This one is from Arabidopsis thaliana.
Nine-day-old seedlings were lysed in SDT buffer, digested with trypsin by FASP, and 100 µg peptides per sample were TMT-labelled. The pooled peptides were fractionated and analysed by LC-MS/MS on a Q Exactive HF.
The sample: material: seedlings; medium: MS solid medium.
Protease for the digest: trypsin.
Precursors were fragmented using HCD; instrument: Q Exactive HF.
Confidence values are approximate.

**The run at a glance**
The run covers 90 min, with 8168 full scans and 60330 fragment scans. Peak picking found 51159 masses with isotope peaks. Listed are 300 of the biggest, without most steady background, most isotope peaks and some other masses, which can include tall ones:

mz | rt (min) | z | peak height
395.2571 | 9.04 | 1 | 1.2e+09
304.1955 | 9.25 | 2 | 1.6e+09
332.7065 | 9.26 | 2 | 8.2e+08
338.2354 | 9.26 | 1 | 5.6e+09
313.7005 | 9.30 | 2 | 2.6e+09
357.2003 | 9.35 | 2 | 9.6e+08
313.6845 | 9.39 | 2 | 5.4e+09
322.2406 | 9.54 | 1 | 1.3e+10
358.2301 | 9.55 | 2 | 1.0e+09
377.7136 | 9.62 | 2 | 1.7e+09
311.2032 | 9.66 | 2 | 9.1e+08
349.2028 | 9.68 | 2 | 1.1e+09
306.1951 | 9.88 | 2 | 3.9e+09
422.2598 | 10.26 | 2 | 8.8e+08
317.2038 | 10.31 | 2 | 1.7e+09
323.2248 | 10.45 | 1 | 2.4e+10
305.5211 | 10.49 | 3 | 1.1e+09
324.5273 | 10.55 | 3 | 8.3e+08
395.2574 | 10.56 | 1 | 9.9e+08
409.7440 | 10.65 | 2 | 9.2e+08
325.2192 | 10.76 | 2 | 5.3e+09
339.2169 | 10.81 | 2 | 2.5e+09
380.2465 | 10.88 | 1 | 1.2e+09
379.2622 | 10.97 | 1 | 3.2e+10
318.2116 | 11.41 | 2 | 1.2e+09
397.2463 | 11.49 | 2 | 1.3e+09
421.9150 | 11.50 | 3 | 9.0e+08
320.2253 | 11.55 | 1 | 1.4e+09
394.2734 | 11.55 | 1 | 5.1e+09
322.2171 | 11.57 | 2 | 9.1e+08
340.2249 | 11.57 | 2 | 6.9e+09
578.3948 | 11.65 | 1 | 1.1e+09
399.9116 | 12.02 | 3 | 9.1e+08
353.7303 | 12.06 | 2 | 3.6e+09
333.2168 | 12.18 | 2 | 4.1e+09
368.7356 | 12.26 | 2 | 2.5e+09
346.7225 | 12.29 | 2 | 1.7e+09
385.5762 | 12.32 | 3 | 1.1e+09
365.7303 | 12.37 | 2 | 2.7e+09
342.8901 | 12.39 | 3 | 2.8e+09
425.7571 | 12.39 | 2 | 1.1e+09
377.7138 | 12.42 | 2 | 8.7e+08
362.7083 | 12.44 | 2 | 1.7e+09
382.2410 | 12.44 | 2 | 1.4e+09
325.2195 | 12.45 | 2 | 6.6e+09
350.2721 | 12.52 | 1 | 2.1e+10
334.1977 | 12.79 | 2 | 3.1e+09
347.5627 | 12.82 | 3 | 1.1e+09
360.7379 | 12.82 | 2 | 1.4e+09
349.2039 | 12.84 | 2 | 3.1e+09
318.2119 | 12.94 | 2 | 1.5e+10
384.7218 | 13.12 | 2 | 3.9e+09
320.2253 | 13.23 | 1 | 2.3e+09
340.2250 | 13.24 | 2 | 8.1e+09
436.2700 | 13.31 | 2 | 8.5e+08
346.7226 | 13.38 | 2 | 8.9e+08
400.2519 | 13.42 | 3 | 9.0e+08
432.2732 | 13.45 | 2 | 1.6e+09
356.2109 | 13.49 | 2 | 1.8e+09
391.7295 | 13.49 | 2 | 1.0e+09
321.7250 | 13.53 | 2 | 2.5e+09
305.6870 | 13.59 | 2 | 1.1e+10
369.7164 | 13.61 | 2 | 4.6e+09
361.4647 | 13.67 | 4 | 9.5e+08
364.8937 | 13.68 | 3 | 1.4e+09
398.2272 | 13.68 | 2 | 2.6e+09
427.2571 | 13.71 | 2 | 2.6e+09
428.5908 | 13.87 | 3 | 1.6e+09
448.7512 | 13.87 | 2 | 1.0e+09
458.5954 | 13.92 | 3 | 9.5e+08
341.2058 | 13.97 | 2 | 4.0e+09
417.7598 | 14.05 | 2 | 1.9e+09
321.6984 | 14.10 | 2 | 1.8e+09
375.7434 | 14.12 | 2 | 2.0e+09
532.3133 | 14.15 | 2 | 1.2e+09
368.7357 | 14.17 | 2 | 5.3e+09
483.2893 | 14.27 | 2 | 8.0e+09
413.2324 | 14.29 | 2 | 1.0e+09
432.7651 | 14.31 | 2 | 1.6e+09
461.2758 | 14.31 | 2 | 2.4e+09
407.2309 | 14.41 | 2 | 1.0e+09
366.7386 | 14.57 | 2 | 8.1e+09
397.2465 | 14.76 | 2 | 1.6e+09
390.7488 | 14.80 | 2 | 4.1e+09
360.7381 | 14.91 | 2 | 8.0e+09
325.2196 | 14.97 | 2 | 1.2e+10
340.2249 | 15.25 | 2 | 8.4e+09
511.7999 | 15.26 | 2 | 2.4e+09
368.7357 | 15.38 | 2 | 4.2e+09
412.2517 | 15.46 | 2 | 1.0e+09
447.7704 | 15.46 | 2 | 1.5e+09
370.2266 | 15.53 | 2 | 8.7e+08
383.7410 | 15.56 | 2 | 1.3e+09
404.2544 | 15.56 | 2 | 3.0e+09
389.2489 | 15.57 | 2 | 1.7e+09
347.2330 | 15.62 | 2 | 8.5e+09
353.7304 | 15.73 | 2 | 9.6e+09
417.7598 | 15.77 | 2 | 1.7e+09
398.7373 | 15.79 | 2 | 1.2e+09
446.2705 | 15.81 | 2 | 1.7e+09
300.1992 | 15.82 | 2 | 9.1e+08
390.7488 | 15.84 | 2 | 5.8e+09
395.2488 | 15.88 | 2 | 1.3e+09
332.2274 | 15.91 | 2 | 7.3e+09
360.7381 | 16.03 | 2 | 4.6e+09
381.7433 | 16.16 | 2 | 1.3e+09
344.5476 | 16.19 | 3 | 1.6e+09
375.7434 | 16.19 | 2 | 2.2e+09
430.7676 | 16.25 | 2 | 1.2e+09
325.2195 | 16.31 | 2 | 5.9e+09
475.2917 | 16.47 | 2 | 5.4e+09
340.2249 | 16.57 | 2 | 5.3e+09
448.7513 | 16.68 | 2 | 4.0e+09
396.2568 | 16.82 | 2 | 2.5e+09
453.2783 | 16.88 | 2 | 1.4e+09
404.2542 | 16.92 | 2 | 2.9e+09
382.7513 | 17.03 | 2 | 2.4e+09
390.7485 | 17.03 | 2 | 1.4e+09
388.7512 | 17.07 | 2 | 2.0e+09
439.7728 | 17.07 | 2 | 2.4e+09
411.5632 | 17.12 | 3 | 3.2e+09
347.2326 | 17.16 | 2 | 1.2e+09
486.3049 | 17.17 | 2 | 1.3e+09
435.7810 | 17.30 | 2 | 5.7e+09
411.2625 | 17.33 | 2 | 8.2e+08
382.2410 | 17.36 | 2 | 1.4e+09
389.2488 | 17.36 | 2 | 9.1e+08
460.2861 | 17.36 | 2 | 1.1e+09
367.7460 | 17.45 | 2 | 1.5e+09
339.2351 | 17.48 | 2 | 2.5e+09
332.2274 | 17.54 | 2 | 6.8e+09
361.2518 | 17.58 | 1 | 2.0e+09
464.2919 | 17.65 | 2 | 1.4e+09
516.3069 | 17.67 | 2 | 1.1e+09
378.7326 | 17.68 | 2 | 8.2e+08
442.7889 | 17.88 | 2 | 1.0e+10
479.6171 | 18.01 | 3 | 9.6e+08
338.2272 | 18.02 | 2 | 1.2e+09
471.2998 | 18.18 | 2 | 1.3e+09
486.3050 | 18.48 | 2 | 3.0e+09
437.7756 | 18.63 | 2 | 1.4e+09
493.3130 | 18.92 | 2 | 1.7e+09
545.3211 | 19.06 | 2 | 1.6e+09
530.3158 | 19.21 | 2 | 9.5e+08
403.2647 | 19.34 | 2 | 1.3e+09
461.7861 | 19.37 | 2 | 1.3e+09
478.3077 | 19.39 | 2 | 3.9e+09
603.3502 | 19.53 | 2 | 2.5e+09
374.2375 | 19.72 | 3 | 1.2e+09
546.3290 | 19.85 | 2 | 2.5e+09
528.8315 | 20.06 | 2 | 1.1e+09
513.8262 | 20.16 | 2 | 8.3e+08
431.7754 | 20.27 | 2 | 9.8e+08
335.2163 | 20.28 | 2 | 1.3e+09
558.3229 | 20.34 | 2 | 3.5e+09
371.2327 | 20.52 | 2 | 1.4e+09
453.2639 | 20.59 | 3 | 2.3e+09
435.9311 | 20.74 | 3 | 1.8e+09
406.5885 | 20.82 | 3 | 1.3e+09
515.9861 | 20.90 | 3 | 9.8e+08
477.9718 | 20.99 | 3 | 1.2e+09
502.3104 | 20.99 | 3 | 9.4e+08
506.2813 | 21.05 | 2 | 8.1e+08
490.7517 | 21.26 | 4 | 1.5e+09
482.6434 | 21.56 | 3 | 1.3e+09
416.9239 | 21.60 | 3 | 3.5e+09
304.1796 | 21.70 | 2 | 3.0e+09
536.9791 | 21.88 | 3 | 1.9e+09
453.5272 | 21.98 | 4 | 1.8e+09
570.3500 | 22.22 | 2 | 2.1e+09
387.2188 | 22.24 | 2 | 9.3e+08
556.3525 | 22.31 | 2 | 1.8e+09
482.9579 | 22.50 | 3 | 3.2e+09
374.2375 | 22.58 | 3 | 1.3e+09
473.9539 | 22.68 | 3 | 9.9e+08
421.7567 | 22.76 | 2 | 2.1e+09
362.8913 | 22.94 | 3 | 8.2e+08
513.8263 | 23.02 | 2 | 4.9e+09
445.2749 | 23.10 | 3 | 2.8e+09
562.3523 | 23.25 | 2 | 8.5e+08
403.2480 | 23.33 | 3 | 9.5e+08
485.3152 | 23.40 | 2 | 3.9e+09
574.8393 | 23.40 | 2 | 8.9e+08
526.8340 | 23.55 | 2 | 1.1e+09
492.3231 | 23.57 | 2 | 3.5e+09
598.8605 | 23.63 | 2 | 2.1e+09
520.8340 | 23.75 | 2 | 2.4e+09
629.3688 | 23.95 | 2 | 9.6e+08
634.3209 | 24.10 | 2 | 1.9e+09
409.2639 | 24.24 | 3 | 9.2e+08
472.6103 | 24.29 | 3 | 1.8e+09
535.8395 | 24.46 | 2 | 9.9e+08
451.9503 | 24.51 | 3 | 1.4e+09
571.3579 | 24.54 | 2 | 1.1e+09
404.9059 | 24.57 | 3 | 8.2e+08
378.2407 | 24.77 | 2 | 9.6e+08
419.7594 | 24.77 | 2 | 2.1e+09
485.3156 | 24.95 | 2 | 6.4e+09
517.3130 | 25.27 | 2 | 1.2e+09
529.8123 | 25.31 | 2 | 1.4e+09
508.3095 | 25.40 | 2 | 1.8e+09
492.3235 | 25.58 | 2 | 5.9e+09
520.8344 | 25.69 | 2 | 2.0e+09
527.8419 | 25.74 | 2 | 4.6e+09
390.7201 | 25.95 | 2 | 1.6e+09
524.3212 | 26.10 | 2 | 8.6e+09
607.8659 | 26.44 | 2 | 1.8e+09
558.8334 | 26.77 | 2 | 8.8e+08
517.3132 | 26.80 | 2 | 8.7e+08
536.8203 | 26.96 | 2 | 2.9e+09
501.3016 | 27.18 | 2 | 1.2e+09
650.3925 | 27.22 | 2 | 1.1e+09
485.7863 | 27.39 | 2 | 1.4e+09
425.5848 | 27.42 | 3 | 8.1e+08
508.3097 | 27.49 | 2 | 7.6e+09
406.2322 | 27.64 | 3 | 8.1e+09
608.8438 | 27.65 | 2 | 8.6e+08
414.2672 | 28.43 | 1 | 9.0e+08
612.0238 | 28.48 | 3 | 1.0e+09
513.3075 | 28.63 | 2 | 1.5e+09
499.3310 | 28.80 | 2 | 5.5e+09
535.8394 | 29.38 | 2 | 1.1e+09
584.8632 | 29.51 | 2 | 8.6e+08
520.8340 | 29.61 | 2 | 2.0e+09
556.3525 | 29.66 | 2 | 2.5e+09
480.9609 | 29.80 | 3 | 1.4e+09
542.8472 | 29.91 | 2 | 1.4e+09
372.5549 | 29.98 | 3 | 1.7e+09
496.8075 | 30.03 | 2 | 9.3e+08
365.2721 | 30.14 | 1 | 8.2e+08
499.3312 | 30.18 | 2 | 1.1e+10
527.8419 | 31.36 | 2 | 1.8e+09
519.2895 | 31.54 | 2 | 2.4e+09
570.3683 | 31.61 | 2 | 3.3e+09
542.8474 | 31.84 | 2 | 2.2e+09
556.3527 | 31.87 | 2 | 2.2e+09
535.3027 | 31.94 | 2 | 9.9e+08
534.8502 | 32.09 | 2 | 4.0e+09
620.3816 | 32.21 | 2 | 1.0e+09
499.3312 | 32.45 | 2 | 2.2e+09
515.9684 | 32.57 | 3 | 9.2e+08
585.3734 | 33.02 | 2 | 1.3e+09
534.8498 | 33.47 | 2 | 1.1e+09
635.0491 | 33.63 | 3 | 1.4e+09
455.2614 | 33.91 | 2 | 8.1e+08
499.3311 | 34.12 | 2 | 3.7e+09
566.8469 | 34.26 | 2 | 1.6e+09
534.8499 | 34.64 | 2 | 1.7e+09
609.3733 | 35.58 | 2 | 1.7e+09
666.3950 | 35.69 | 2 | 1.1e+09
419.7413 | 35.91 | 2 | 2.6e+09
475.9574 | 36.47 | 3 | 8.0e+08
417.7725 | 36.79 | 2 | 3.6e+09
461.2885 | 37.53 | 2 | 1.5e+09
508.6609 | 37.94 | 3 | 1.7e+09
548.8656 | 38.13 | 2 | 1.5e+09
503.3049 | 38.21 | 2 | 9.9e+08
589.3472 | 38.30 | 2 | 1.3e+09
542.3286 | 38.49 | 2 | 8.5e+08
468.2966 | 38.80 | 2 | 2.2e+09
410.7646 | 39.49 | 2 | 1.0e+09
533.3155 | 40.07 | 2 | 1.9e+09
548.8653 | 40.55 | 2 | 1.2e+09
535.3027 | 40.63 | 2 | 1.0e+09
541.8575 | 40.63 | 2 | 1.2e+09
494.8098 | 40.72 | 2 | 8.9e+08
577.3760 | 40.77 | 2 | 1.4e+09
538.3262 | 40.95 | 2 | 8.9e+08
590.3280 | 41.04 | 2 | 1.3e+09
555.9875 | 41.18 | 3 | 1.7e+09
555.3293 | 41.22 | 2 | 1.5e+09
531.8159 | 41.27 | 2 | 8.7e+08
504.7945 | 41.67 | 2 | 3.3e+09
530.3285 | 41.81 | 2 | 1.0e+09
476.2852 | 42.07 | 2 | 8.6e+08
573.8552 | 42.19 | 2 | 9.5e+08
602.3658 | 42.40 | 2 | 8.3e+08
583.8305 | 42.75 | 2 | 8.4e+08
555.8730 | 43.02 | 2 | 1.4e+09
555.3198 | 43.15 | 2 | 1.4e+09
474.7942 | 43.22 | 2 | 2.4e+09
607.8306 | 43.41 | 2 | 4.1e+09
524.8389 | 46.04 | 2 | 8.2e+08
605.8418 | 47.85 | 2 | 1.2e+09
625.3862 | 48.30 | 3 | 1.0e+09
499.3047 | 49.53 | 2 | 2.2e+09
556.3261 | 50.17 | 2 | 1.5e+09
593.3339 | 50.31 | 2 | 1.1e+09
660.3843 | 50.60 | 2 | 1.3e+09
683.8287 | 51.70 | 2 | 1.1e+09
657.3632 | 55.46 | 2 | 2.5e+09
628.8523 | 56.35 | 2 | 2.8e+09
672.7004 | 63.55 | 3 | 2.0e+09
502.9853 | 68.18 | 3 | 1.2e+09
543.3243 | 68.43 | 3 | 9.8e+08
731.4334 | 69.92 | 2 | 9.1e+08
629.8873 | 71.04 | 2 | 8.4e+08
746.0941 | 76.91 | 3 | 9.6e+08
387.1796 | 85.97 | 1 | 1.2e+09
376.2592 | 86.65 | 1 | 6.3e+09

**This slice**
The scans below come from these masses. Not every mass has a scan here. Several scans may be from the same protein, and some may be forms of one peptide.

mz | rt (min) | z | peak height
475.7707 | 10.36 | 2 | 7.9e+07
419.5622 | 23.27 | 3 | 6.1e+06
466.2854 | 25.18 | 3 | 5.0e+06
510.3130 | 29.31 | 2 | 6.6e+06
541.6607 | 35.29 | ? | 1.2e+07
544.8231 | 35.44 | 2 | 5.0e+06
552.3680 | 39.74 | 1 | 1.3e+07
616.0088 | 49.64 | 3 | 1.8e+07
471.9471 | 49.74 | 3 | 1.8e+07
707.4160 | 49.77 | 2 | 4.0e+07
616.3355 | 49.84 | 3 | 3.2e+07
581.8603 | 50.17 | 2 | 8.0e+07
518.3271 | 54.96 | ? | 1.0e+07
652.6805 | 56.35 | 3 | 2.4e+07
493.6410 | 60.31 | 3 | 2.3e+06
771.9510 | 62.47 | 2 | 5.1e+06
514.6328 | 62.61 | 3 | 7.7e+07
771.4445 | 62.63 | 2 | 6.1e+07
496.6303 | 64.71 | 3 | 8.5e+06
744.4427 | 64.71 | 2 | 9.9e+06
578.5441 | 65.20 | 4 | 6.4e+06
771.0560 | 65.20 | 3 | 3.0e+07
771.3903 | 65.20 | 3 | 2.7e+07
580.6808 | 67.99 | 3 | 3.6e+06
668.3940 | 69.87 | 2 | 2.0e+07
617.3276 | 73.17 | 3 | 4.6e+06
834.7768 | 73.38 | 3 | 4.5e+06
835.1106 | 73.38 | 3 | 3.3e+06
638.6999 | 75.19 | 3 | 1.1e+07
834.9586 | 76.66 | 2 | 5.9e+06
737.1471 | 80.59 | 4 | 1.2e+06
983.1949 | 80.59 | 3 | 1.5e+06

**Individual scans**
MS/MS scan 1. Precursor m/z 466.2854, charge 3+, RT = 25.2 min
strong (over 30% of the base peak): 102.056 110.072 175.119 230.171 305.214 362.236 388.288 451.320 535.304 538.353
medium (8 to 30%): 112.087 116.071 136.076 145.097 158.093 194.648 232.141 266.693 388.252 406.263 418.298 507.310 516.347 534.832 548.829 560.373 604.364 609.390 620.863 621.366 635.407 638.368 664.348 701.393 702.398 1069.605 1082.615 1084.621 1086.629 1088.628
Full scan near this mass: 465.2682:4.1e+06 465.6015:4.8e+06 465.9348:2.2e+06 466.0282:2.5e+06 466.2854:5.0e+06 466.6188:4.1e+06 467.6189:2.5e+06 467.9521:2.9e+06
What it could be:
1) [+304.2071]-IADK[+304.2071]EGR - 0.50
From: Serine/threonine-protein kinase WNK1 (WNK1, Q9CAV6), if the peptide is right
Fragment matches: [(175.119, "y1"), (232.141, "y2"), (418.298, "b1"), (604.364, "b3"), (158.093, "y1-NH3"), (102.056, "Imm-E"), (112.087, "Imm-R-NH3"), (305.214, "cleaved tag")]

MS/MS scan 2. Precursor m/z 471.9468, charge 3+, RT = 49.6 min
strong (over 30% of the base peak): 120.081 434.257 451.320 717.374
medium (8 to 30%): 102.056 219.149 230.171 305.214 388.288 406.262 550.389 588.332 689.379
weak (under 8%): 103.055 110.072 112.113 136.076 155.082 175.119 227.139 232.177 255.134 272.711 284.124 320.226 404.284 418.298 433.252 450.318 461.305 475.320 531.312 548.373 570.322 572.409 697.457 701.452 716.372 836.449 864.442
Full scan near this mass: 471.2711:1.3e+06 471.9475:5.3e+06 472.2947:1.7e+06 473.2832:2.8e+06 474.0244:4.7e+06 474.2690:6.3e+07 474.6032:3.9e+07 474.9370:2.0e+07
What it could be:
1) [+304.2071]-EPGEFVK[+304.2071] - 0.99
From: Biotin carboxylase, chloroplastic (CAC2, O04983)
Fragment matches: [(451.320, "y1"), (550.389, "y2"), (697.457, "y3"), (434.257, "b1"), (531.312, "b2"), (588.332, "b3"), (717.374, "b4"), (864.442, "b5"), (570.322, "b3-H2O"), (406.262, "a1"), (689.379, "a4"), (836.449, "a5"), (155.082, "internal-PG"), (284.124, "internal-PGE"), (102.056, "Imm-E"), (120.081, "Imm-F"), (305.214, "cleaved tag")]

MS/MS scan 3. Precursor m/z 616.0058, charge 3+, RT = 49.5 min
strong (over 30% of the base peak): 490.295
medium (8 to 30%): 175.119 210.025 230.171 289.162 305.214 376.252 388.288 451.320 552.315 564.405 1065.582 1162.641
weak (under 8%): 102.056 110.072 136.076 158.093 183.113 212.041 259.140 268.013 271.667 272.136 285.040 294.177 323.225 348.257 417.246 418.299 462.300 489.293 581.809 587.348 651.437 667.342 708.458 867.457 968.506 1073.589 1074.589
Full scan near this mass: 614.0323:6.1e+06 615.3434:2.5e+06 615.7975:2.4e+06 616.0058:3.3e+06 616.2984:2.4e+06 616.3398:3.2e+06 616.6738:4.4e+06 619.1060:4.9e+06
What it could be:
1) [+304.2071]-ANPPPPTTVDYITR - 0.99
From: Protein transport protein SEC24 B (SEC24B, Q9M291)
Fragment matches: [(175.119, "y1"), (552.315, "y4"), (667.342, "y5"), (867.457, "y7"), (968.506, "y8"), (581.809, "y10^2"), (376.252, "b1"), (490.295, "b2"), (587.348, "b3"), (158.093, "y1-NH3"), (259.140, "y2-NH3"), (1162.641, "b9-NH3"), (348.257, "a1"), (462.300, "a2"), (136.076, "Imm-Y"), (305.214, "cleaved tag")]

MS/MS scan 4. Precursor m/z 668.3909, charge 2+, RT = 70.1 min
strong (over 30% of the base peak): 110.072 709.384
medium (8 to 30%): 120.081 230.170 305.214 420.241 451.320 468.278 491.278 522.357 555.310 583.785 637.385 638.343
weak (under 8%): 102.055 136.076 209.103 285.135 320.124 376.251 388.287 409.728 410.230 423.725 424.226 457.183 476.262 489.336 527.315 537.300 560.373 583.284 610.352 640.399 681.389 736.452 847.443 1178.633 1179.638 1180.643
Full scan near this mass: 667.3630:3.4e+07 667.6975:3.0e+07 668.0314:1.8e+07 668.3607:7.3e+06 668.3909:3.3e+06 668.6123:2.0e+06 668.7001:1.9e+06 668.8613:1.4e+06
What it could be:
1) [+304.2071]-ALLEEPFGR - 0.25
From: Acyltransferase GLAUCE (GLC, O80816), if the peptide is right
Fragment matches: [(476.262, "y4"), (376.251, "b1"), (489.336, "b2"), (102.055, "Imm-E"), (120.081, "Imm-F"), (305.214, "cleaved tag")]

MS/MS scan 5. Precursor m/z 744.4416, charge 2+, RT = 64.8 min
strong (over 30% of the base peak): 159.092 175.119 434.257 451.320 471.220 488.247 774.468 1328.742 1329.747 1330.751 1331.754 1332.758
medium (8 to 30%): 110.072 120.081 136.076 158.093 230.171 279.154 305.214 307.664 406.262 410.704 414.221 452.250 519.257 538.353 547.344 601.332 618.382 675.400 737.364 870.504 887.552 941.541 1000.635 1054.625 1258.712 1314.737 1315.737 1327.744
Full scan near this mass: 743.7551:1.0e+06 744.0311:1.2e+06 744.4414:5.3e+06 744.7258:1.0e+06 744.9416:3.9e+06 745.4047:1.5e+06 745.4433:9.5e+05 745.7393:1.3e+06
What it could be:
1) [+304.2071]-EIAGVIIPSER - 0.99
From: Ribosomal RNA small subunit methyltransferase G (At2g45990, A0A178W200)
Fragment matches: [(175.119, "y1"), (488.247, "y4"), (601.332, "y5"), (870.504, "y8"), (941.541, "y9"), (1054.625, "y10"), (434.257, "b1"), (547.344, "b2"), (618.382, "b3"), (675.400, "b4"), (774.468, "b5"), (887.552, "b6"), (1000.635, "b7"), (158.093, "y1-NH3"), (471.220, "y4-NH3"), (406.262, "a1"), (305.214, "cleaved tag")]

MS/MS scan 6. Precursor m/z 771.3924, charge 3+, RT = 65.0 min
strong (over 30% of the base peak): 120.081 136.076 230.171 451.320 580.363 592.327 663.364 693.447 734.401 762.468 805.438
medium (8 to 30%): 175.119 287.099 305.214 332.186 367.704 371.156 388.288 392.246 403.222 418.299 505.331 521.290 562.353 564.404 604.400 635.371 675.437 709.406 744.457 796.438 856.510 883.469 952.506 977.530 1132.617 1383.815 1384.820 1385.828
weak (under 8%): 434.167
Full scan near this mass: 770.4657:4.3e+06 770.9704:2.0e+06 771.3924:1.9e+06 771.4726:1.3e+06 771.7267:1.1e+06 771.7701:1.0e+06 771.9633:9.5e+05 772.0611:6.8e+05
What it could be:
1) [+304.2071]-SEAAAAFGNDGC[+57.0215]YLEK[+304.2071] isolated at M+1 - 0.98
From: Biotin carboxylase, chloroplastic (CAC2, O04983)
Fragment matches: [(451.320, "y1"), (580.363, "y2"), (693.447, "y3"), (856.510, "y4"), (392.246, "b1"), (521.290, "b2"), (592.327, "b3"), (663.364, "b4"), (734.401, "b5"), (805.438, "b6"), (952.506, "b7"), (562.353, "y2-H2O"), (675.437, "y3-H2O"), (635.371, "a4"), (287.099, "internal-GND"), (434.167, "internal-FGND"), (120.081, "Imm-F"), (136.076, "Imm-Y"), (305.214, "cleaved tag")]

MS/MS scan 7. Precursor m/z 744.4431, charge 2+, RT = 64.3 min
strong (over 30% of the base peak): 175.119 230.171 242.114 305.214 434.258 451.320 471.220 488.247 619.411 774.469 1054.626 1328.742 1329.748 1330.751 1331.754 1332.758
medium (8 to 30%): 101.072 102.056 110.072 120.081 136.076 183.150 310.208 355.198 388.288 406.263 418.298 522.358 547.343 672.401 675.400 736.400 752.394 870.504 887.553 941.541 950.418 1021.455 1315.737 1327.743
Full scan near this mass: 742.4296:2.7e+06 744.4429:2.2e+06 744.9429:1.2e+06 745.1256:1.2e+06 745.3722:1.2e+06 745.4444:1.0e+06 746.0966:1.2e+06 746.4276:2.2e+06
Same precursor as scan 5. The peaks in common include scan 5's b4, b5, b6, y1, y4, y8, y9 and y10.
What it could be:
1) [+304.2071]-EIAGVIIPSER - 0.99
From: Ribosomal RNA small subunit methyltransferase G (At2g45990, A0A178W200)
Fragment matches: [(175.119, "y1"), (488.247, "y4"), (870.504, "y8"), (941.541, "y9"), (1054.626, "y10"), (434.258, "b1"), (547.343, "b2"), (675.400, "b4"), (774.469, "b5"), (887.553, "b6"), (471.220, "y4-NH3"), (406.263, "a1"), (102.056, "Imm-E"), (305.214, "cleaved tag")]

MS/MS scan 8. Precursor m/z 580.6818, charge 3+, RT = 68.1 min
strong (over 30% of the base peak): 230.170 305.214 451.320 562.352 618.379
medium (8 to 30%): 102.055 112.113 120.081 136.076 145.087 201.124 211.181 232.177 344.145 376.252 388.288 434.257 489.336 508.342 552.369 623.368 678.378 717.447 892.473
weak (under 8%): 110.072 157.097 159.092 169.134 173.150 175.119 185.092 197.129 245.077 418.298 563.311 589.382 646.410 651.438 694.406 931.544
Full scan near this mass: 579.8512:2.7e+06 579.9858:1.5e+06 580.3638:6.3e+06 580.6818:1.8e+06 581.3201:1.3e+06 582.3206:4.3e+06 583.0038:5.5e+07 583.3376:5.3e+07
What it could be: unknown

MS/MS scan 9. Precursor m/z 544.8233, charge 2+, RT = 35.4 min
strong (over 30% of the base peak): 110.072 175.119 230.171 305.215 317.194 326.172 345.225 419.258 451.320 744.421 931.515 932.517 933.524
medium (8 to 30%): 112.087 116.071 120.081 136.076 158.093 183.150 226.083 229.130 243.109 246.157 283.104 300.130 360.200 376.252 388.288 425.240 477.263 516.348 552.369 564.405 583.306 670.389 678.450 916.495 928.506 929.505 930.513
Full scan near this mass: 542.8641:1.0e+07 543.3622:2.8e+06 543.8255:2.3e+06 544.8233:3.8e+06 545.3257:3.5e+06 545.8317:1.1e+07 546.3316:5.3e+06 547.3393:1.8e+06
What it could be:
1) [+304.2071]-NPIDVAR - 0.90
From: Ankyrin repeat domain-containing protein 2B (AKR2B, Q29Q26)
Fragment matches: [(175.119, "y1"), (246.157, "y2"), (345.225, "y3"), (670.389, "y6"), (419.258, "b1"), (744.421, "b4"), (158.093, "y1-NH3"), (229.130, "y2-NH3"), (326.172, "internal-PID"), (425.240, "internal-PIDV"), (112.087, "Imm-R-NH3"), (305.215, "cleaved tag")]

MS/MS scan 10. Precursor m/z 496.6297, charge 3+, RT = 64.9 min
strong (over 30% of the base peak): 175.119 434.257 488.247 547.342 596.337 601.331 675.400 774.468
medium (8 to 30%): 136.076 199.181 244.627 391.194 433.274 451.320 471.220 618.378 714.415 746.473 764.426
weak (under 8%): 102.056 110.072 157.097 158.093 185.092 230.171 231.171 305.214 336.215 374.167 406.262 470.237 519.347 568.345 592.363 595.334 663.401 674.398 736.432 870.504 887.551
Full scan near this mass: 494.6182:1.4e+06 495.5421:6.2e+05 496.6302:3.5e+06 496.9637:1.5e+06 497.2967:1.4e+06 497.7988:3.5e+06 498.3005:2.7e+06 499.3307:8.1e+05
Same neutral mass as scan 5, in a different charge state and at about the same time. The peaks in common include that scan's b3, b4, b5, b6, y1, y4, y5 and y8.
What it could be:
1) [+304.2071]-EIAGVIIPSER - 0.99
From: Ribosomal RNA small subunit methyltransferase G (At2g45990, A0A178W200)
Fragment matches: [(175.119, "y1"), (391.194, "y3"), (488.247, "y4"), (244.627, "y4^2"), (601.331, "y5"), (714.415, "y6"), (870.504, "y8"), (434.257, "b1"), (547.342, "b2"), (618.378, "b3"), (675.400, "b4"), (774.468, "b5"), (887.551, "b6"), (158.093, "y1-NH3"), (374.167, "y3-NH3"), (470.237, "y4-H2O"), (471.220, "y4-NH3"), (406.262, "a1"), (519.347, "a2"), (746.473, "a5"), (157.097, "internal-GV"), (185.092, "internal-PS"), (102.056, "Imm-E"), (305.214, "cleaved tag")]

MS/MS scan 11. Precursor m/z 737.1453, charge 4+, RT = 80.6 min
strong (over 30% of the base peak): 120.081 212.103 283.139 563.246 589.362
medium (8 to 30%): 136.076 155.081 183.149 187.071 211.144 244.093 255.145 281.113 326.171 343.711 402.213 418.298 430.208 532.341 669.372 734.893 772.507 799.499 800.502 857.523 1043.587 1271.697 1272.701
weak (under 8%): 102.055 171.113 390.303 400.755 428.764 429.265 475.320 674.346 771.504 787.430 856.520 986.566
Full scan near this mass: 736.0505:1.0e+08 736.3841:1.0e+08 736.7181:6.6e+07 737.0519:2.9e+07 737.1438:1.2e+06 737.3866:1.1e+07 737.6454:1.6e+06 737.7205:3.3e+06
What it could be:
1) [+304.2071]-IQVEHPVTEMIYSVDLIEEQIR - 0.60
From: Biotin carboxylase, chloroplastic (CAC2, O04983), if the peptide is right
Fragment matches: [(674.346, "y5"), (787.430, "y6"), (418.298, "b1"), (669.372, "b9^2"), (734.893, "b10^2"), (390.303, "a1"), (102.055, "Imm-E"), (136.076, "Imm-Y")]

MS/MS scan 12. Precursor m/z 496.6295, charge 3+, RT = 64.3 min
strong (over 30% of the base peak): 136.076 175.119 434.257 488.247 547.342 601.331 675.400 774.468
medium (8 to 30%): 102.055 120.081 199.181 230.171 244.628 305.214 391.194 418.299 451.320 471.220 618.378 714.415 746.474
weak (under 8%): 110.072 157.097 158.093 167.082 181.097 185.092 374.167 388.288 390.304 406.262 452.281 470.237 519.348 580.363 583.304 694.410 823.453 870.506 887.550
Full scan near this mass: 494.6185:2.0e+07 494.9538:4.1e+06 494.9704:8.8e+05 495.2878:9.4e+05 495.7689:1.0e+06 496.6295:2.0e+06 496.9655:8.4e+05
The same precursor as scan 10. Shared peaks include scan 10's b6, y1, y3, y4, y4^2, y5, y6 and y8.
What it could be:
1) [+304.2071]-EIAGVIIPSER - 0.99
From: Ribosomal RNA small subunit methyltransferase G (At2g45990, A0A178W200)
Fragment matches: [(175.119, "y1"), (391.194, "y3"), (488.247, "y4"), (244.628, "y4^2"), (601.331, "y5"), (714.415, "y6"), (870.506, "y8"), (434.257, "b1"), (547.342, "b2"), (618.378, "b3"), (675.400, "b4"), (774.468, "b5"), (887.550, "b6"), (158.093, "y1-NH3"), (374.167, "y3-NH3"), (470.237, "y4-H2O"), (471.220, "y4-NH3"), (406.262, "a1"), (519.348, "a2"), (746.474, "a5"), (157.097, "internal-GV"), (167.082, "internal-PS-H2O"), (185.092, "internal-PS"), (102.055, "Imm-E"), (305.214, "cleaved tag")]

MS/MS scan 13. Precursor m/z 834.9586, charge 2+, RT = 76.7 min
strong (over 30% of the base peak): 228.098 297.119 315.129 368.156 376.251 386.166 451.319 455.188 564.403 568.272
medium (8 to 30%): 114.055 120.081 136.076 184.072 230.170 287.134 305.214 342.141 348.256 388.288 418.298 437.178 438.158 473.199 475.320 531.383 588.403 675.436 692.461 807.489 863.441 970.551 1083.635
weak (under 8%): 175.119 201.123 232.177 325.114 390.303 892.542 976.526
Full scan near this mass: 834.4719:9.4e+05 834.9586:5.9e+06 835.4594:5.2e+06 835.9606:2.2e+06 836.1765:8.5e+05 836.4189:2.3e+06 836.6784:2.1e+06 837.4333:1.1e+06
What it could be:
1) [+42.0106]-ANSASLLYDQLK[+304.2071] - 0.99
From: 2-dehydro-3-deoxyphosphooctonate aldolase 2 (KDSA2, Q6NQL4)
Fragment matches: [(451.319, "y1"), (564.403, "y2"), (692.461, "y3"), (807.489, "y4"), (970.551, "y5"), (1083.635, "y6"), (114.055, "b1"), (228.098, "b2"), (315.129, "b3"), (386.166, "b4"), (473.199, "b5"), (675.436, "y3-NH3"), (297.119, "b3-H2O"), (368.156, "b4-H2O"), (455.188, "b5-H2O"), (568.272, "b6-H2O"), (287.134, "a3"), (201.123, "internal-SL"), (136.076, "Imm-Y"), (305.214, "cleaved tag")]

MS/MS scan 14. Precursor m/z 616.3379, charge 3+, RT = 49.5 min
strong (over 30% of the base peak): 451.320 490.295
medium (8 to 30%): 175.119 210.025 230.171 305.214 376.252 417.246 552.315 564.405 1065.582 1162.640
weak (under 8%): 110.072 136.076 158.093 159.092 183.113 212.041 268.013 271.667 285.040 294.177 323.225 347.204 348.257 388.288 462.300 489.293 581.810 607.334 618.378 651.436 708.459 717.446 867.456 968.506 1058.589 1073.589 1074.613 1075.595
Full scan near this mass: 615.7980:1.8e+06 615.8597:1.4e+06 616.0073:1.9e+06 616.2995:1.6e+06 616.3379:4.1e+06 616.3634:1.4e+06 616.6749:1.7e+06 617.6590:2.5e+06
What it could be:
1) [+304.2071]-ANPPPPTTVDYITR isolated at M+1 - 0.99
From: Protein transport protein SEC24 B (SEC24B, Q9M291)
Fragment matches: [(175.119, "y1"), (552.315, "y4"), (867.456, "y7"), (968.506, "y8"), (581.810, "y10^2"), (376.252, "b1"), (490.295, "b2"), (158.093, "y1-NH3"), (1162.640, "b9-NH3"), (348.257, "a1"), (462.300, "a2"), (136.076, "Imm-Y"), (305.214, "cleaved tag")]

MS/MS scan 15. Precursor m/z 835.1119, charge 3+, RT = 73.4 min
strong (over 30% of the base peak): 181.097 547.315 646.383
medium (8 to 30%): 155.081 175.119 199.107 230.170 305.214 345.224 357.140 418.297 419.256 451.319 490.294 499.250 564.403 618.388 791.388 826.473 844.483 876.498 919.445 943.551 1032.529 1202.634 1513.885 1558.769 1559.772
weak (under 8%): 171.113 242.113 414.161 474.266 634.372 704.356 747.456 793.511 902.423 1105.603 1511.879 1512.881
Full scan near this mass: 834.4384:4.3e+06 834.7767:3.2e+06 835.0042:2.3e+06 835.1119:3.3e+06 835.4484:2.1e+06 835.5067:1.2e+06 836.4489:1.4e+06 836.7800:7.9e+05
What it could be:
1) [+304.2071]-NAGVPTVPGSDGLLQSTEEAVR isolated at M+2 - 0.99
From: Biotin carboxylase, chloroplastic (CAC2, O04983)
Fragment matches: [(175.119, "y1"), (345.224, "y3"), (474.266, "y4"), (704.356, "y6"), (791.388, "y7"), (919.445, "y8"), (1032.529, "y9"), (1202.634, "y11"), (1558.769, "y15"), (419.256, "b1"), (490.294, "b2"), (547.315, "b3"), (646.383, "b4"), (844.483, "b6"), (943.551, "b7"), (902.423, "y8-NH3"), (826.473, "b6-H2O"), (618.388, "a4"), (155.081, "internal-PG"), (171.113, "internal-GL"), (181.097, "internal-PT-H2O"), (199.107, "internal-PT"), (242.113, "internal-PGS"), (357.140, "internal-PGSD"), (414.161, "internal-PGSDG"), (305.214, "cleaved tag"), (1559.772, "y15 13C")]

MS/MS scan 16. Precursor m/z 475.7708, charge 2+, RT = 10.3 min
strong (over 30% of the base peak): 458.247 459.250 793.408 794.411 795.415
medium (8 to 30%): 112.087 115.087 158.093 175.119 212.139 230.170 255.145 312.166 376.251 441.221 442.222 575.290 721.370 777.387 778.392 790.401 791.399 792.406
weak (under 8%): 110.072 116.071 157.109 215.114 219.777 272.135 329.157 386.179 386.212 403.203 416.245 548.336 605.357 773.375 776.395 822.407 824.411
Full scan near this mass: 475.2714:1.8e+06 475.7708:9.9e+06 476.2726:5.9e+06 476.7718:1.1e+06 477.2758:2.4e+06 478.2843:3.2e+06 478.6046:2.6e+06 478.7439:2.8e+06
What it could be:
1) [+304.2071]-ATAGGGGR - 0.98
From: Biotin carboxylase, chloroplastic (CAC2, O04983)
Fragment matches: [(175.119, "y1"), (403.203, "y5"), (575.290, "y7"), (376.251, "b1"), (548.336, "b3"), (605.357, "b4"), (157.109, "y1-H2O"), (158.093, "y1-NH3"), (215.114, "y2-NH3"), (272.135, "y3-NH3"), (329.157, "y4-NH3"), (386.179, "y5-NH3"), (112.087, "Imm-R-NH3")]

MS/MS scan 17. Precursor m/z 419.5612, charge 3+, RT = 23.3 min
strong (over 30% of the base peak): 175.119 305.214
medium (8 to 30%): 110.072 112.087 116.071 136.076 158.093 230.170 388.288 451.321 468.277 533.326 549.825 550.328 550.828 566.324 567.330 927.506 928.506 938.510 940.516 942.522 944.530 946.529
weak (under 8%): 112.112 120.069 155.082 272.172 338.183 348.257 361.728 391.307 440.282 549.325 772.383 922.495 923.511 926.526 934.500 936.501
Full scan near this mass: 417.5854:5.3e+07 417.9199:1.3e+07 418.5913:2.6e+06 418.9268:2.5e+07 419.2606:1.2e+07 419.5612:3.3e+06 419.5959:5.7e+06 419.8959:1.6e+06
What it could be:
1) [+304.2071]-YQSVHYR - 0.45
From: Galactoside 2-alpha-L-fucosyltransferase (FUT1, Q9SWH5), if the peptide is right
Fragment matches: [(175.119, "y1"), (338.183, "y2"), (468.277, "b1"), (158.093, "y1-NH3"), (772.383, "y6-NH3"), (440.282, "a1"), (110.072, "Imm-H"), (112.087, "Imm-R-NH3"), (136.076, "Imm-Y"), (305.214, "cleaved tag")]

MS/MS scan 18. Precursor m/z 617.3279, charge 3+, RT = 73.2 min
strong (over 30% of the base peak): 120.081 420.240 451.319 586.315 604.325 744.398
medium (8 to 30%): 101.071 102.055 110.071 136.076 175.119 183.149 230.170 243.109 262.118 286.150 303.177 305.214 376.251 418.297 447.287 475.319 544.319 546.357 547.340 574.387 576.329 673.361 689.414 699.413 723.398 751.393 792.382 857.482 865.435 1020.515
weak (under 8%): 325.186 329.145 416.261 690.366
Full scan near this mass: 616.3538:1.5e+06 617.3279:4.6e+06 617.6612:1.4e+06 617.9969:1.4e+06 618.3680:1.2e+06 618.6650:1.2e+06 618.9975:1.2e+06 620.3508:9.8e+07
What it could be:
1) [+304.2071]-DPSFNQLAEQLQR - 0.99
From: Ankyrin repeat domain-containing protein 2B (AKR2B, Q29Q26)
Fragment matches: [(175.119, "y1"), (303.177, "y2"), (416.261, "y3"), (544.319, "y4"), (673.361, "y5"), (744.398, "y6"), (857.482, "y7"), (420.240, "b1"), (604.325, "b3"), (751.393, "b4"), (865.435, "b5"), (286.150, "y2-NH3"), (586.315, "b3-H2O"), (576.329, "a3"), (723.398, "a4"), (243.109, "internal-NQ"), (262.118, "internal-FN"), (329.145, "internal-AEQ"), (101.071, "Imm-Q"), (102.055, "Imm-E"), (120.081, "Imm-F"), (305.214, "cleaved tag")]

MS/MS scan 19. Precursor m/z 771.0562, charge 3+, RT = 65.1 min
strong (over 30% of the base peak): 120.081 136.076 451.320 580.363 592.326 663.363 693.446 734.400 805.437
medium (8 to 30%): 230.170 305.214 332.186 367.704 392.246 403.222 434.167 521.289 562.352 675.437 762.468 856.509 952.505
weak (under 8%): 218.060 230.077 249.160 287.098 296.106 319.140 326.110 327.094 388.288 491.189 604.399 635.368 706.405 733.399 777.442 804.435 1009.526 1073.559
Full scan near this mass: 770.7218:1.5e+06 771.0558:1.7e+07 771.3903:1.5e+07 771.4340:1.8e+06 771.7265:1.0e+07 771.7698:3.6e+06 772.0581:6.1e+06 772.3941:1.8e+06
What it could be:
1) [+304.2071]-SEAAAAFGNDGC[+57.0215]YLEK[+304.2071] - 0.99
From: Biotin carboxylase, chloroplastic (CAC2, O04983)
Fragment matches: [(451.320, "y1"), (580.363, "y2"), (693.446, "y3"), (856.509, "y4"), (1073.559, "y6"), (392.246, "b1"), (521.289, "b2"), (592.326, "b3"), (663.363, "b4"), (734.400, "b5"), (805.437, "b6"), (952.505, "b7"), (1009.526, "b8"), (562.352, "y2-H2O"), (675.437, "y3-H2O"), (635.368, "a4"), (706.405, "a5"), (777.442, "a6"), (218.060, "internal-GC[+57.0215]"), (230.077, "internal-ND"), (287.098, "internal-GND"), (319.140, "internal-FGN"), (434.167, "internal-FGND"), (120.081, "Imm-F"), (136.076, "Imm-Y"), (305.214, "cleaved tag")]

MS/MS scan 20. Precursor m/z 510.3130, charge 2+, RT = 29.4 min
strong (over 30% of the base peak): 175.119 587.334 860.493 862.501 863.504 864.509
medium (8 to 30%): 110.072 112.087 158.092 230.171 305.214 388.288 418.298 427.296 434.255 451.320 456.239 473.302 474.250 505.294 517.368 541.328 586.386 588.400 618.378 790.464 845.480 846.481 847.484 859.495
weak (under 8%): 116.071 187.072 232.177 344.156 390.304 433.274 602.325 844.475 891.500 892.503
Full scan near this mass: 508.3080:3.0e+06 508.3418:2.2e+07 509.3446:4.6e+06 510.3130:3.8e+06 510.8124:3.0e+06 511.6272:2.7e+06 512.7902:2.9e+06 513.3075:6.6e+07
What it could be:
1) [+304.2071]-LVAAGER - 0.98
From: Pumilio homolog 2 (APUM2, Q9ZW06) (or a close relative)
Fragment matches: [(175.119, "y1"), (602.325, "y6"), (418.298, "b1"), (517.368, "b2"), (588.400, "b3"), (158.092, "y1-NH3"), (344.156, "y3-NH3"), (390.304, "a1"), (112.087, "Imm-R-NH3"), (305.214, "cleaved tag")]

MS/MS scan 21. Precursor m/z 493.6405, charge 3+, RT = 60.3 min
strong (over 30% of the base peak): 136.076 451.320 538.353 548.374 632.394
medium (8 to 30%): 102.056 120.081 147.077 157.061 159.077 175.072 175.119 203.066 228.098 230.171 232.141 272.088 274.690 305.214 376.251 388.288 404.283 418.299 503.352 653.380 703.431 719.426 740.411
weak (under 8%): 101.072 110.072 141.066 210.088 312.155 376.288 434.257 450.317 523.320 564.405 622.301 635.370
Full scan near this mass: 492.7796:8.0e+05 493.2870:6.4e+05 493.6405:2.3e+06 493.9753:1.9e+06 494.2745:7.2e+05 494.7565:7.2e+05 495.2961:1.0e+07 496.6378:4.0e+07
What it could be:
1) [+304.2071]-VVEALDPK[+304.2071] - 0.85
From: Lysine-specific demethylase JMJ14 (JMJ14, Q8GUI6)
Fragment matches: [(451.320, "y1"), (548.374, "y2"), (274.690, "y2^2"), (404.283, "b1"), (503.352, "b2"), (632.394, "b3"), (703.431, "b4"), (376.288, "a1"), (102.056, "Imm-E"), (305.214, "cleaved tag")]

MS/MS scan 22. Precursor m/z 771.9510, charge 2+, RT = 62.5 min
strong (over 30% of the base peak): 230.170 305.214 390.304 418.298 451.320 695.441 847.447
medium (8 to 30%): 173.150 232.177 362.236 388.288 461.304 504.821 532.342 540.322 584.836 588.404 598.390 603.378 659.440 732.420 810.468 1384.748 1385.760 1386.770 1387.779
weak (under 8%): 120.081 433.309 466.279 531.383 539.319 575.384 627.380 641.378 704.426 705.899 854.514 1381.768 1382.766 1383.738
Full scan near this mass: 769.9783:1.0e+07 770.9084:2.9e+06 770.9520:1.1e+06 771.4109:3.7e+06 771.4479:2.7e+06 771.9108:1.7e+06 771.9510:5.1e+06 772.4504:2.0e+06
What it could be:
1) [+304.2071]-INAEDPFK[+304.2071] isolated at M+1 - 0.99
From: Biotin carboxylase, chloroplastic (CAC2, O04983)
Fragment matches: [(451.320, "y1"), (598.390, "y2"), (695.441, "y3"), (810.468, "y4"), (418.298, "b1"), (532.342, "b2"), (603.378, "b3"), (732.420, "b4"), (847.447, "b5"), (433.309, "y1-H2O"), (390.304, "a1"), (575.384, "a3"), (704.426, "a4"), (120.081, "Imm-F"), (305.214, "cleaved tag")]

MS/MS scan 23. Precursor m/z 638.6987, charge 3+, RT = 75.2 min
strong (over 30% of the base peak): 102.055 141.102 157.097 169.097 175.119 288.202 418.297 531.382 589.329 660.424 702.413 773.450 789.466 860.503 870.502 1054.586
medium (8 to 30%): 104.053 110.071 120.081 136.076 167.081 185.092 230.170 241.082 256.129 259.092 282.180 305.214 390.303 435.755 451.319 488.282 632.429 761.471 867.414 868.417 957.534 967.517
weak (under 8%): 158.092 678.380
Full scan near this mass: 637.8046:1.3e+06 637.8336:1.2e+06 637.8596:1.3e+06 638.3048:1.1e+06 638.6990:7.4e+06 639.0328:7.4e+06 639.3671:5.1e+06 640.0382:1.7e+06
What it could be:
1) [+304.2071]-LLEEAPSPALTAELR - 0.99
From: Biotin carboxylase, chloroplastic (CAC2, O04983)
Fragment matches: [(175.119, "y1"), (288.202, "y2"), (488.282, "y4"), (589.329, "y5"), (702.413, "y6"), (773.450, "y7"), (870.502, "y8"), (435.755, "y8^2"), (957.534, "y9"), (1054.586, "y10"), (418.297, "b1"), (531.382, "b2"), (660.424, "b3"), (789.466, "b4"), (860.503, "b5"), (158.092, "y1-NH3"), (390.303, "a1"), (632.429, "a3"), (761.471, "a4"), (141.102, "internal-AP-CO"), (157.097, "internal-PS-CO"), (167.081, "internal-PS-H2O"), (169.097, "internal-AP"), (185.092, "internal-PS"), (241.082, "internal-EE-H2O"), (256.129, "internal-APS"), (259.092, "internal-EE"), (282.180, "internal-PAL"), (102.055, "Imm-E"), (305.214, "cleaved tag")]

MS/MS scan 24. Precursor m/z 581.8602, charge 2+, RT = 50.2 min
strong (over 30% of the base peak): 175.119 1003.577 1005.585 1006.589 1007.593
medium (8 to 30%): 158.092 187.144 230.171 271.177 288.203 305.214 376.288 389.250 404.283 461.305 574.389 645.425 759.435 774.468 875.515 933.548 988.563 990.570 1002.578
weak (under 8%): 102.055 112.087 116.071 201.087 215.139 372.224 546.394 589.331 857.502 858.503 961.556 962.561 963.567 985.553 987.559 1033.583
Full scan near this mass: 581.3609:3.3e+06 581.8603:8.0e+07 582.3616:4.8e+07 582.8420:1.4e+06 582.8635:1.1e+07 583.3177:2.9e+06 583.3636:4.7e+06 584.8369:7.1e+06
What it could be:
1) [+304.2071]-VIQETLR - 0.75
From: Cytochrome P450 714A1 (CYP714A1, Q93Z79) (or a close relative), if the peptide is right
Fragment matches: [(175.119, "y1"), (288.203, "y2"), (389.250, "y3"), (759.435, "y6"), (404.283, "b1"), (645.425, "b3"), (774.468, "b4"), (875.515, "b5"), (158.092, "y1-NH3"), (271.177, "y2-NH3"), (372.224, "y3-NH3"), (857.502, "b5-H2O"), (376.288, "a1"), (102.055, "Imm-E"), (112.087, "Imm-R-NH3"), (305.214, "cleaved tag")]

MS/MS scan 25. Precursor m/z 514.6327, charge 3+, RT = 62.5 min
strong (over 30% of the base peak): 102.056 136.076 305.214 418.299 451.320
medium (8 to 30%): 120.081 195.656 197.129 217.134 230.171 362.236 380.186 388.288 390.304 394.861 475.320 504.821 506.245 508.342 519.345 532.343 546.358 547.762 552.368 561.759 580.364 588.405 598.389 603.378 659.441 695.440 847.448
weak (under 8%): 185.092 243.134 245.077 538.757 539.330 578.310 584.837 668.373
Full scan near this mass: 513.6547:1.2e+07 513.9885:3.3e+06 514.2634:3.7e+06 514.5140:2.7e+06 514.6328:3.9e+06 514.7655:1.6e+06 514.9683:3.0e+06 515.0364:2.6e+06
What it could be:
1) [+304.2071]-INAEDPFK[+304.2071] - 0.99
From: Biotin carboxylase, chloroplastic (CAC2, O04983)
Fragment matches: [(451.320, "y1"), (598.389, "y2"), (695.440, "y3"), (418.299, "b1"), (532.343, "b2"), (603.378, "b3"), (847.448, "b5"), (390.304, "a1"), (102.056, "Imm-E"), (120.081, "Imm-F"), (305.214, "cleaved tag")]

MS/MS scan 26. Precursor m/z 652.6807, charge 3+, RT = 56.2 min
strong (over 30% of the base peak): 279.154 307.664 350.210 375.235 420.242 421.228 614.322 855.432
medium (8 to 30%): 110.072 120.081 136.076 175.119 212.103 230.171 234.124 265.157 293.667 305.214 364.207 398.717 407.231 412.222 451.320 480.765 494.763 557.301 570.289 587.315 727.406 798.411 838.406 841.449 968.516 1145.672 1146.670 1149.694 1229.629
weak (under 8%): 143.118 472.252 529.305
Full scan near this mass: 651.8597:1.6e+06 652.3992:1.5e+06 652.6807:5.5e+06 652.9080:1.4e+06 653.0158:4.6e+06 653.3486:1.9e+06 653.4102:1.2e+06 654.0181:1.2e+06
What it could be:
1) [+304.2071]-DHGINFIGPNPDSIR - 0.99
From: Biotin carboxylase, chloroplastic (CAC2, O04983)
Fragment matches: [(175.119, "y1"), (375.235, "y3"), (587.315, "y5"), (798.411, "y7"), (855.432, "y8"), (968.516, "y9"), (1229.629, "y11"), (420.242, "b1"), (557.301, "b2"), (279.154, "b2^2"), (614.322, "b3"), (307.664, "b3^2"), (727.406, "b4"), (364.207, "b4^2"), (841.449, "b5"), (421.228, "b5^2"), (494.763, "b6^2"), (472.252, "y4-H2O"), (570.289, "y5-NH3"), (838.406, "y8-NH3"), (412.222, "b5-H2O^2"), (529.305, "a2"), (212.103, "internal-PN"), (110.072, "Imm-H"), (120.081, "Imm-F"), (305.214, "cleaved tag")]

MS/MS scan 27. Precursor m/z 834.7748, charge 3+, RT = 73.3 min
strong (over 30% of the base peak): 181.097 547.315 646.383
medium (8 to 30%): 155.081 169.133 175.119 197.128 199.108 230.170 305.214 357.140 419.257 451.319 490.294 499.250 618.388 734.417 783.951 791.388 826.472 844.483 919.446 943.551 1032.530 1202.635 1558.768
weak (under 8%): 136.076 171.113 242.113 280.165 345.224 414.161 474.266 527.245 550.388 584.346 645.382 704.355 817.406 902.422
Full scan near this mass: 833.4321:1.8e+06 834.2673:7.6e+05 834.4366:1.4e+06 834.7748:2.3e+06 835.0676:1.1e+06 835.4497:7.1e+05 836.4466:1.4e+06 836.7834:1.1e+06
What it could be:
1) [+304.2071]-NAGVPTVPGSDGLLQSTEEAVR isolated at M+1 - 0.99
From: Biotin carboxylase, chloroplastic (CAC2, O04983)
Fragment matches: [(175.119, "y1"), (345.224, "y3"), (474.266, "y4"), (704.355, "y6"), (791.388, "y7"), (919.446, "y8"), (1032.530, "y9"), (1202.635, "y11"), (1558.768, "y15"), (419.257, "b1"), (490.294, "b2"), (547.315, "b3"), (646.383, "b4"), (844.483, "b6"), (943.551, "b7"), (902.422, "y8-NH3"), (826.472, "b6-H2O"), (618.388, "a4"), (155.081, "internal-PG"), (169.133, "internal-VP-CO"), (171.113, "internal-GL"), (181.097, "internal-PT-H2O"), (197.128, "internal-VP"), (199.108, "internal-PT"), (242.113, "internal-PGS"), (357.140, "internal-PGSD"), (414.161, "internal-PGSDG"), (527.245, "internal-PGSDGL"), (305.214, "cleaved tag")]

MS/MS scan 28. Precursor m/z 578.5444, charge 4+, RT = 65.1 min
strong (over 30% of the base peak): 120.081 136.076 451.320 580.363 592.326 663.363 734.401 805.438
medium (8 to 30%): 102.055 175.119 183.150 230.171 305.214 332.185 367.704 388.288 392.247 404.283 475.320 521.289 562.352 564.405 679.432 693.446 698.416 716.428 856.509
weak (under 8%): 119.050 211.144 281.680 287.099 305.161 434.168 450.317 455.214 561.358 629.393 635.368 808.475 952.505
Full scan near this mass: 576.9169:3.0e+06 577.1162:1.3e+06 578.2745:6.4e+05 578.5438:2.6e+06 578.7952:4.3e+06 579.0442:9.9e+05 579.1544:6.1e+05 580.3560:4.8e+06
The same neutral mass as scan 19, at another charge and at about the same time. The peaks in common include that scan's b4, b5, b6, b7, y1, y2, y3 and y4.
What it could be:
1) [+304.2071]-SEAAAAFGNDGC[+57.0215]YLEK[+304.2071] - 0.99
From: Biotin carboxylase, chloroplastic (CAC2, O04983)
Fragment matches: [(451.320, "y1"), (580.363, "y2"), (693.446, "y3"), (856.509, "y4"), (392.247, "b1"), (521.289, "b2"), (592.326, "b3"), (663.363, "b4"), (734.401, "b5"), (805.438, "b6"), (952.505, "b7"), (562.352, "y2-H2O"), (281.680, "y2-H2O^2"), (635.368, "a4"), (287.099, "internal-GND"), (434.168, "internal-FGND"), (102.055, "Imm-E"), (120.081, "Imm-F"), (136.076, "Imm-Y"), (305.214, "cleaved tag")]

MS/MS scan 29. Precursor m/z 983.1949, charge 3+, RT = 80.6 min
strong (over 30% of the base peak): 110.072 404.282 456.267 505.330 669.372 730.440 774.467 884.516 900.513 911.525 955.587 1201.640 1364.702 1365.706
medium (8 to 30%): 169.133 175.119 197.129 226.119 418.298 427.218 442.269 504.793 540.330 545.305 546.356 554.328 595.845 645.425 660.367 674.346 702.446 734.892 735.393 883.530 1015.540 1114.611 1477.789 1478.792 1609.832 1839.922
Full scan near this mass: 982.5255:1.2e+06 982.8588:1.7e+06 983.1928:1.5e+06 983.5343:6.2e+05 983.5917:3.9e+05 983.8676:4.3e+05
What it could be:
1) [+304.2071]-IQVEHPVTEMIYSVDLIEEQIR isolated at M+2 - 0.99
From: Biotin carboxylase, chloroplastic (CAC2, O04983)
Fragment matches: [(175.119, "y1"), (545.305, "y4"), (674.346, "y5"), (900.513, "y7"), (1015.540, "y8"), (1114.611, "y9"), (1201.640, "y10"), (1364.702, "y11"), (1477.789, "y12"), (418.298, "b1"), (546.356, "b2"), (645.425, "b3"), (774.467, "b4"), (911.525, "b5"), (456.267, "b5^2"), (504.793, "b6^2"), (554.328, "b7^2"), (669.372, "b9^2"), (734.892, "b10^2"), (595.845, "b8-H2O^2"), (660.367, "b9-H2O^2"), (883.530, "a5"), (169.133, "internal-PV-CO"), (197.129, "internal-PV"), (427.218, "internal-PVTE"), (110.072, "Imm-H"), (735.393, "b10^2 13C"), (1365.706, "y11 13C"), (1478.792, "y12 13C")]

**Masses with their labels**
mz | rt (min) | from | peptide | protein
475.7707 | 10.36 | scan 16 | [+304.2071]-ATAGGGGR | CAC2
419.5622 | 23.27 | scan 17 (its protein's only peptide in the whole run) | [+304.2071]-YQSVHYR (only a guess) | FUT1, if the peptide is right (rests on one peptide)
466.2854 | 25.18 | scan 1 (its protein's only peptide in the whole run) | [+304.2071]-IADK[+304.2071]EGR (uncertain) | WNK1, if the peptide is right (rests on one peptide)
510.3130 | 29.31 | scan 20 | [+304.2071]-LVAAGER | APUM2 (or a close relative)
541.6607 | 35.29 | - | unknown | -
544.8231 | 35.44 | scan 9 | [+304.2071]-NPIDVAR | AKR2B
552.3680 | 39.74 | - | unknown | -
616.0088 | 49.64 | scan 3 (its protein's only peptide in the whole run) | [+304.2071]-ANPPPPTTVDYITR | SEC24B (rests on one peptide)
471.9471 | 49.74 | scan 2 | [+304.2071]-EPGEFVK[+304.2071] | CAC2
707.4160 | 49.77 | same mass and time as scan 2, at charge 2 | [+304.2071]-EPGEFVK[+304.2071] | CAC2
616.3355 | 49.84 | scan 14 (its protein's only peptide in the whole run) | [+304.2071]-ANPPPPTTVDYITR isolated at M+1 | SEC24B (rests on one peptide)
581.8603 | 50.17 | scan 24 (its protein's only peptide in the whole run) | [+304.2071]-VIQETLR (uncertain) | CYP714A1 (or a close relative), if the peptide is right (rests on one peptide)
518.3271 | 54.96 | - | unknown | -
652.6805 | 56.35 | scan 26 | [+304.2071]-DHGINFIGPNPDSIR | CAC2
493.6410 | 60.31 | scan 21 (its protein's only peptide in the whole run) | [+304.2071]-VVEALDPK[+304.2071] | JMJ14 (rests on one peptide)
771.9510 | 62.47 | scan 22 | [+304.2071]-INAEDPFK[+304.2071] isolated at M+1 | CAC2
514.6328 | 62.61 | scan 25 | [+304.2071]-INAEDPFK[+304.2071] | CAC2
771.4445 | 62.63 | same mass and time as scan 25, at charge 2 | [+304.2071]-INAEDPFK[+304.2071] | CAC2
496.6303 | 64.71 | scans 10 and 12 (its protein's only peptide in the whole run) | [+304.2071]-EIAGVIIPSER | Ribosomal RNA small subunit methyltransferase G (A0A178W200) (rests on one peptide)
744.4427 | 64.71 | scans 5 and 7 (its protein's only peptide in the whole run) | [+304.2071]-EIAGVIIPSER | Ribosomal RNA small subunit methyltransferase G (A0A178W200) (rests on one peptide)
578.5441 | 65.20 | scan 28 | [+304.2071]-SEAAAAFGNDGC[+57.0215]YLEK[+304.2071] | CAC2
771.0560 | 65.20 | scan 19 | [+304.2071]-SEAAAAFGNDGC[+57.0215]YLEK[+304.2071] | CAC2
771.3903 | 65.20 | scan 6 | [+304.2071]-SEAAAAFGNDGC[+57.0215]YLEK[+304.2071] isolated at M+1 | CAC2
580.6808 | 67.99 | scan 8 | unknown | -
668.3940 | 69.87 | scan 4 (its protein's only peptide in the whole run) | [+304.2071]-ALLEEPFGR (only a guess) | GLC, if the peptide is right (rests on one peptide)
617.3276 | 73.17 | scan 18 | [+304.2071]-DPSFNQLAEQLQR | AKR2B
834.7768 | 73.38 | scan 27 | [+304.2071]-NAGVPTVPGSDGLLQSTEEAVR isolated at M+1 | CAC2
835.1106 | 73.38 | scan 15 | [+304.2071]-NAGVPTVPGSDGLLQSTEEAVR isolated at M+2 | CAC2
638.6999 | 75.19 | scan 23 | [+304.2071]-LLEEAPSPALTAELR | CAC2
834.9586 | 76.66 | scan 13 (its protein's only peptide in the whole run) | [+42.0106]-ANSASLLYDQLK[+304.2071] | KDSA2 (rests on one peptide)
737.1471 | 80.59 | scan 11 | [+304.2071]-IQVEHPVTEMIYSVDLIEEQIR (uncertain) | CAC2, if the peptide is right
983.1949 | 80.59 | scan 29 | [+304.2071]-IQVEHPVTEMIYSVDLIEEQIR isolated at M+2 | CAC2

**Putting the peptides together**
- Scans 2, 6, 15, 16, 19, 22, 23, 25, 26, 27, 28 and 29: 8 peptides of Biotin carboxylase, chloroplastic (CAC2, O04983). These scans cover residues 169-183, 197-218, 231-238, 245-251, 258-273, 310-324, 365-386 and 411-418 of its 537 residues. Scan 11 may belong here too.
- Scans 9 and 18: 2 peptides of Ankyrin repeat domain-containing protein 2B (AKR2B, Q29Q26). These scans cover residues 75-87 and 321-327 of its 344 residues.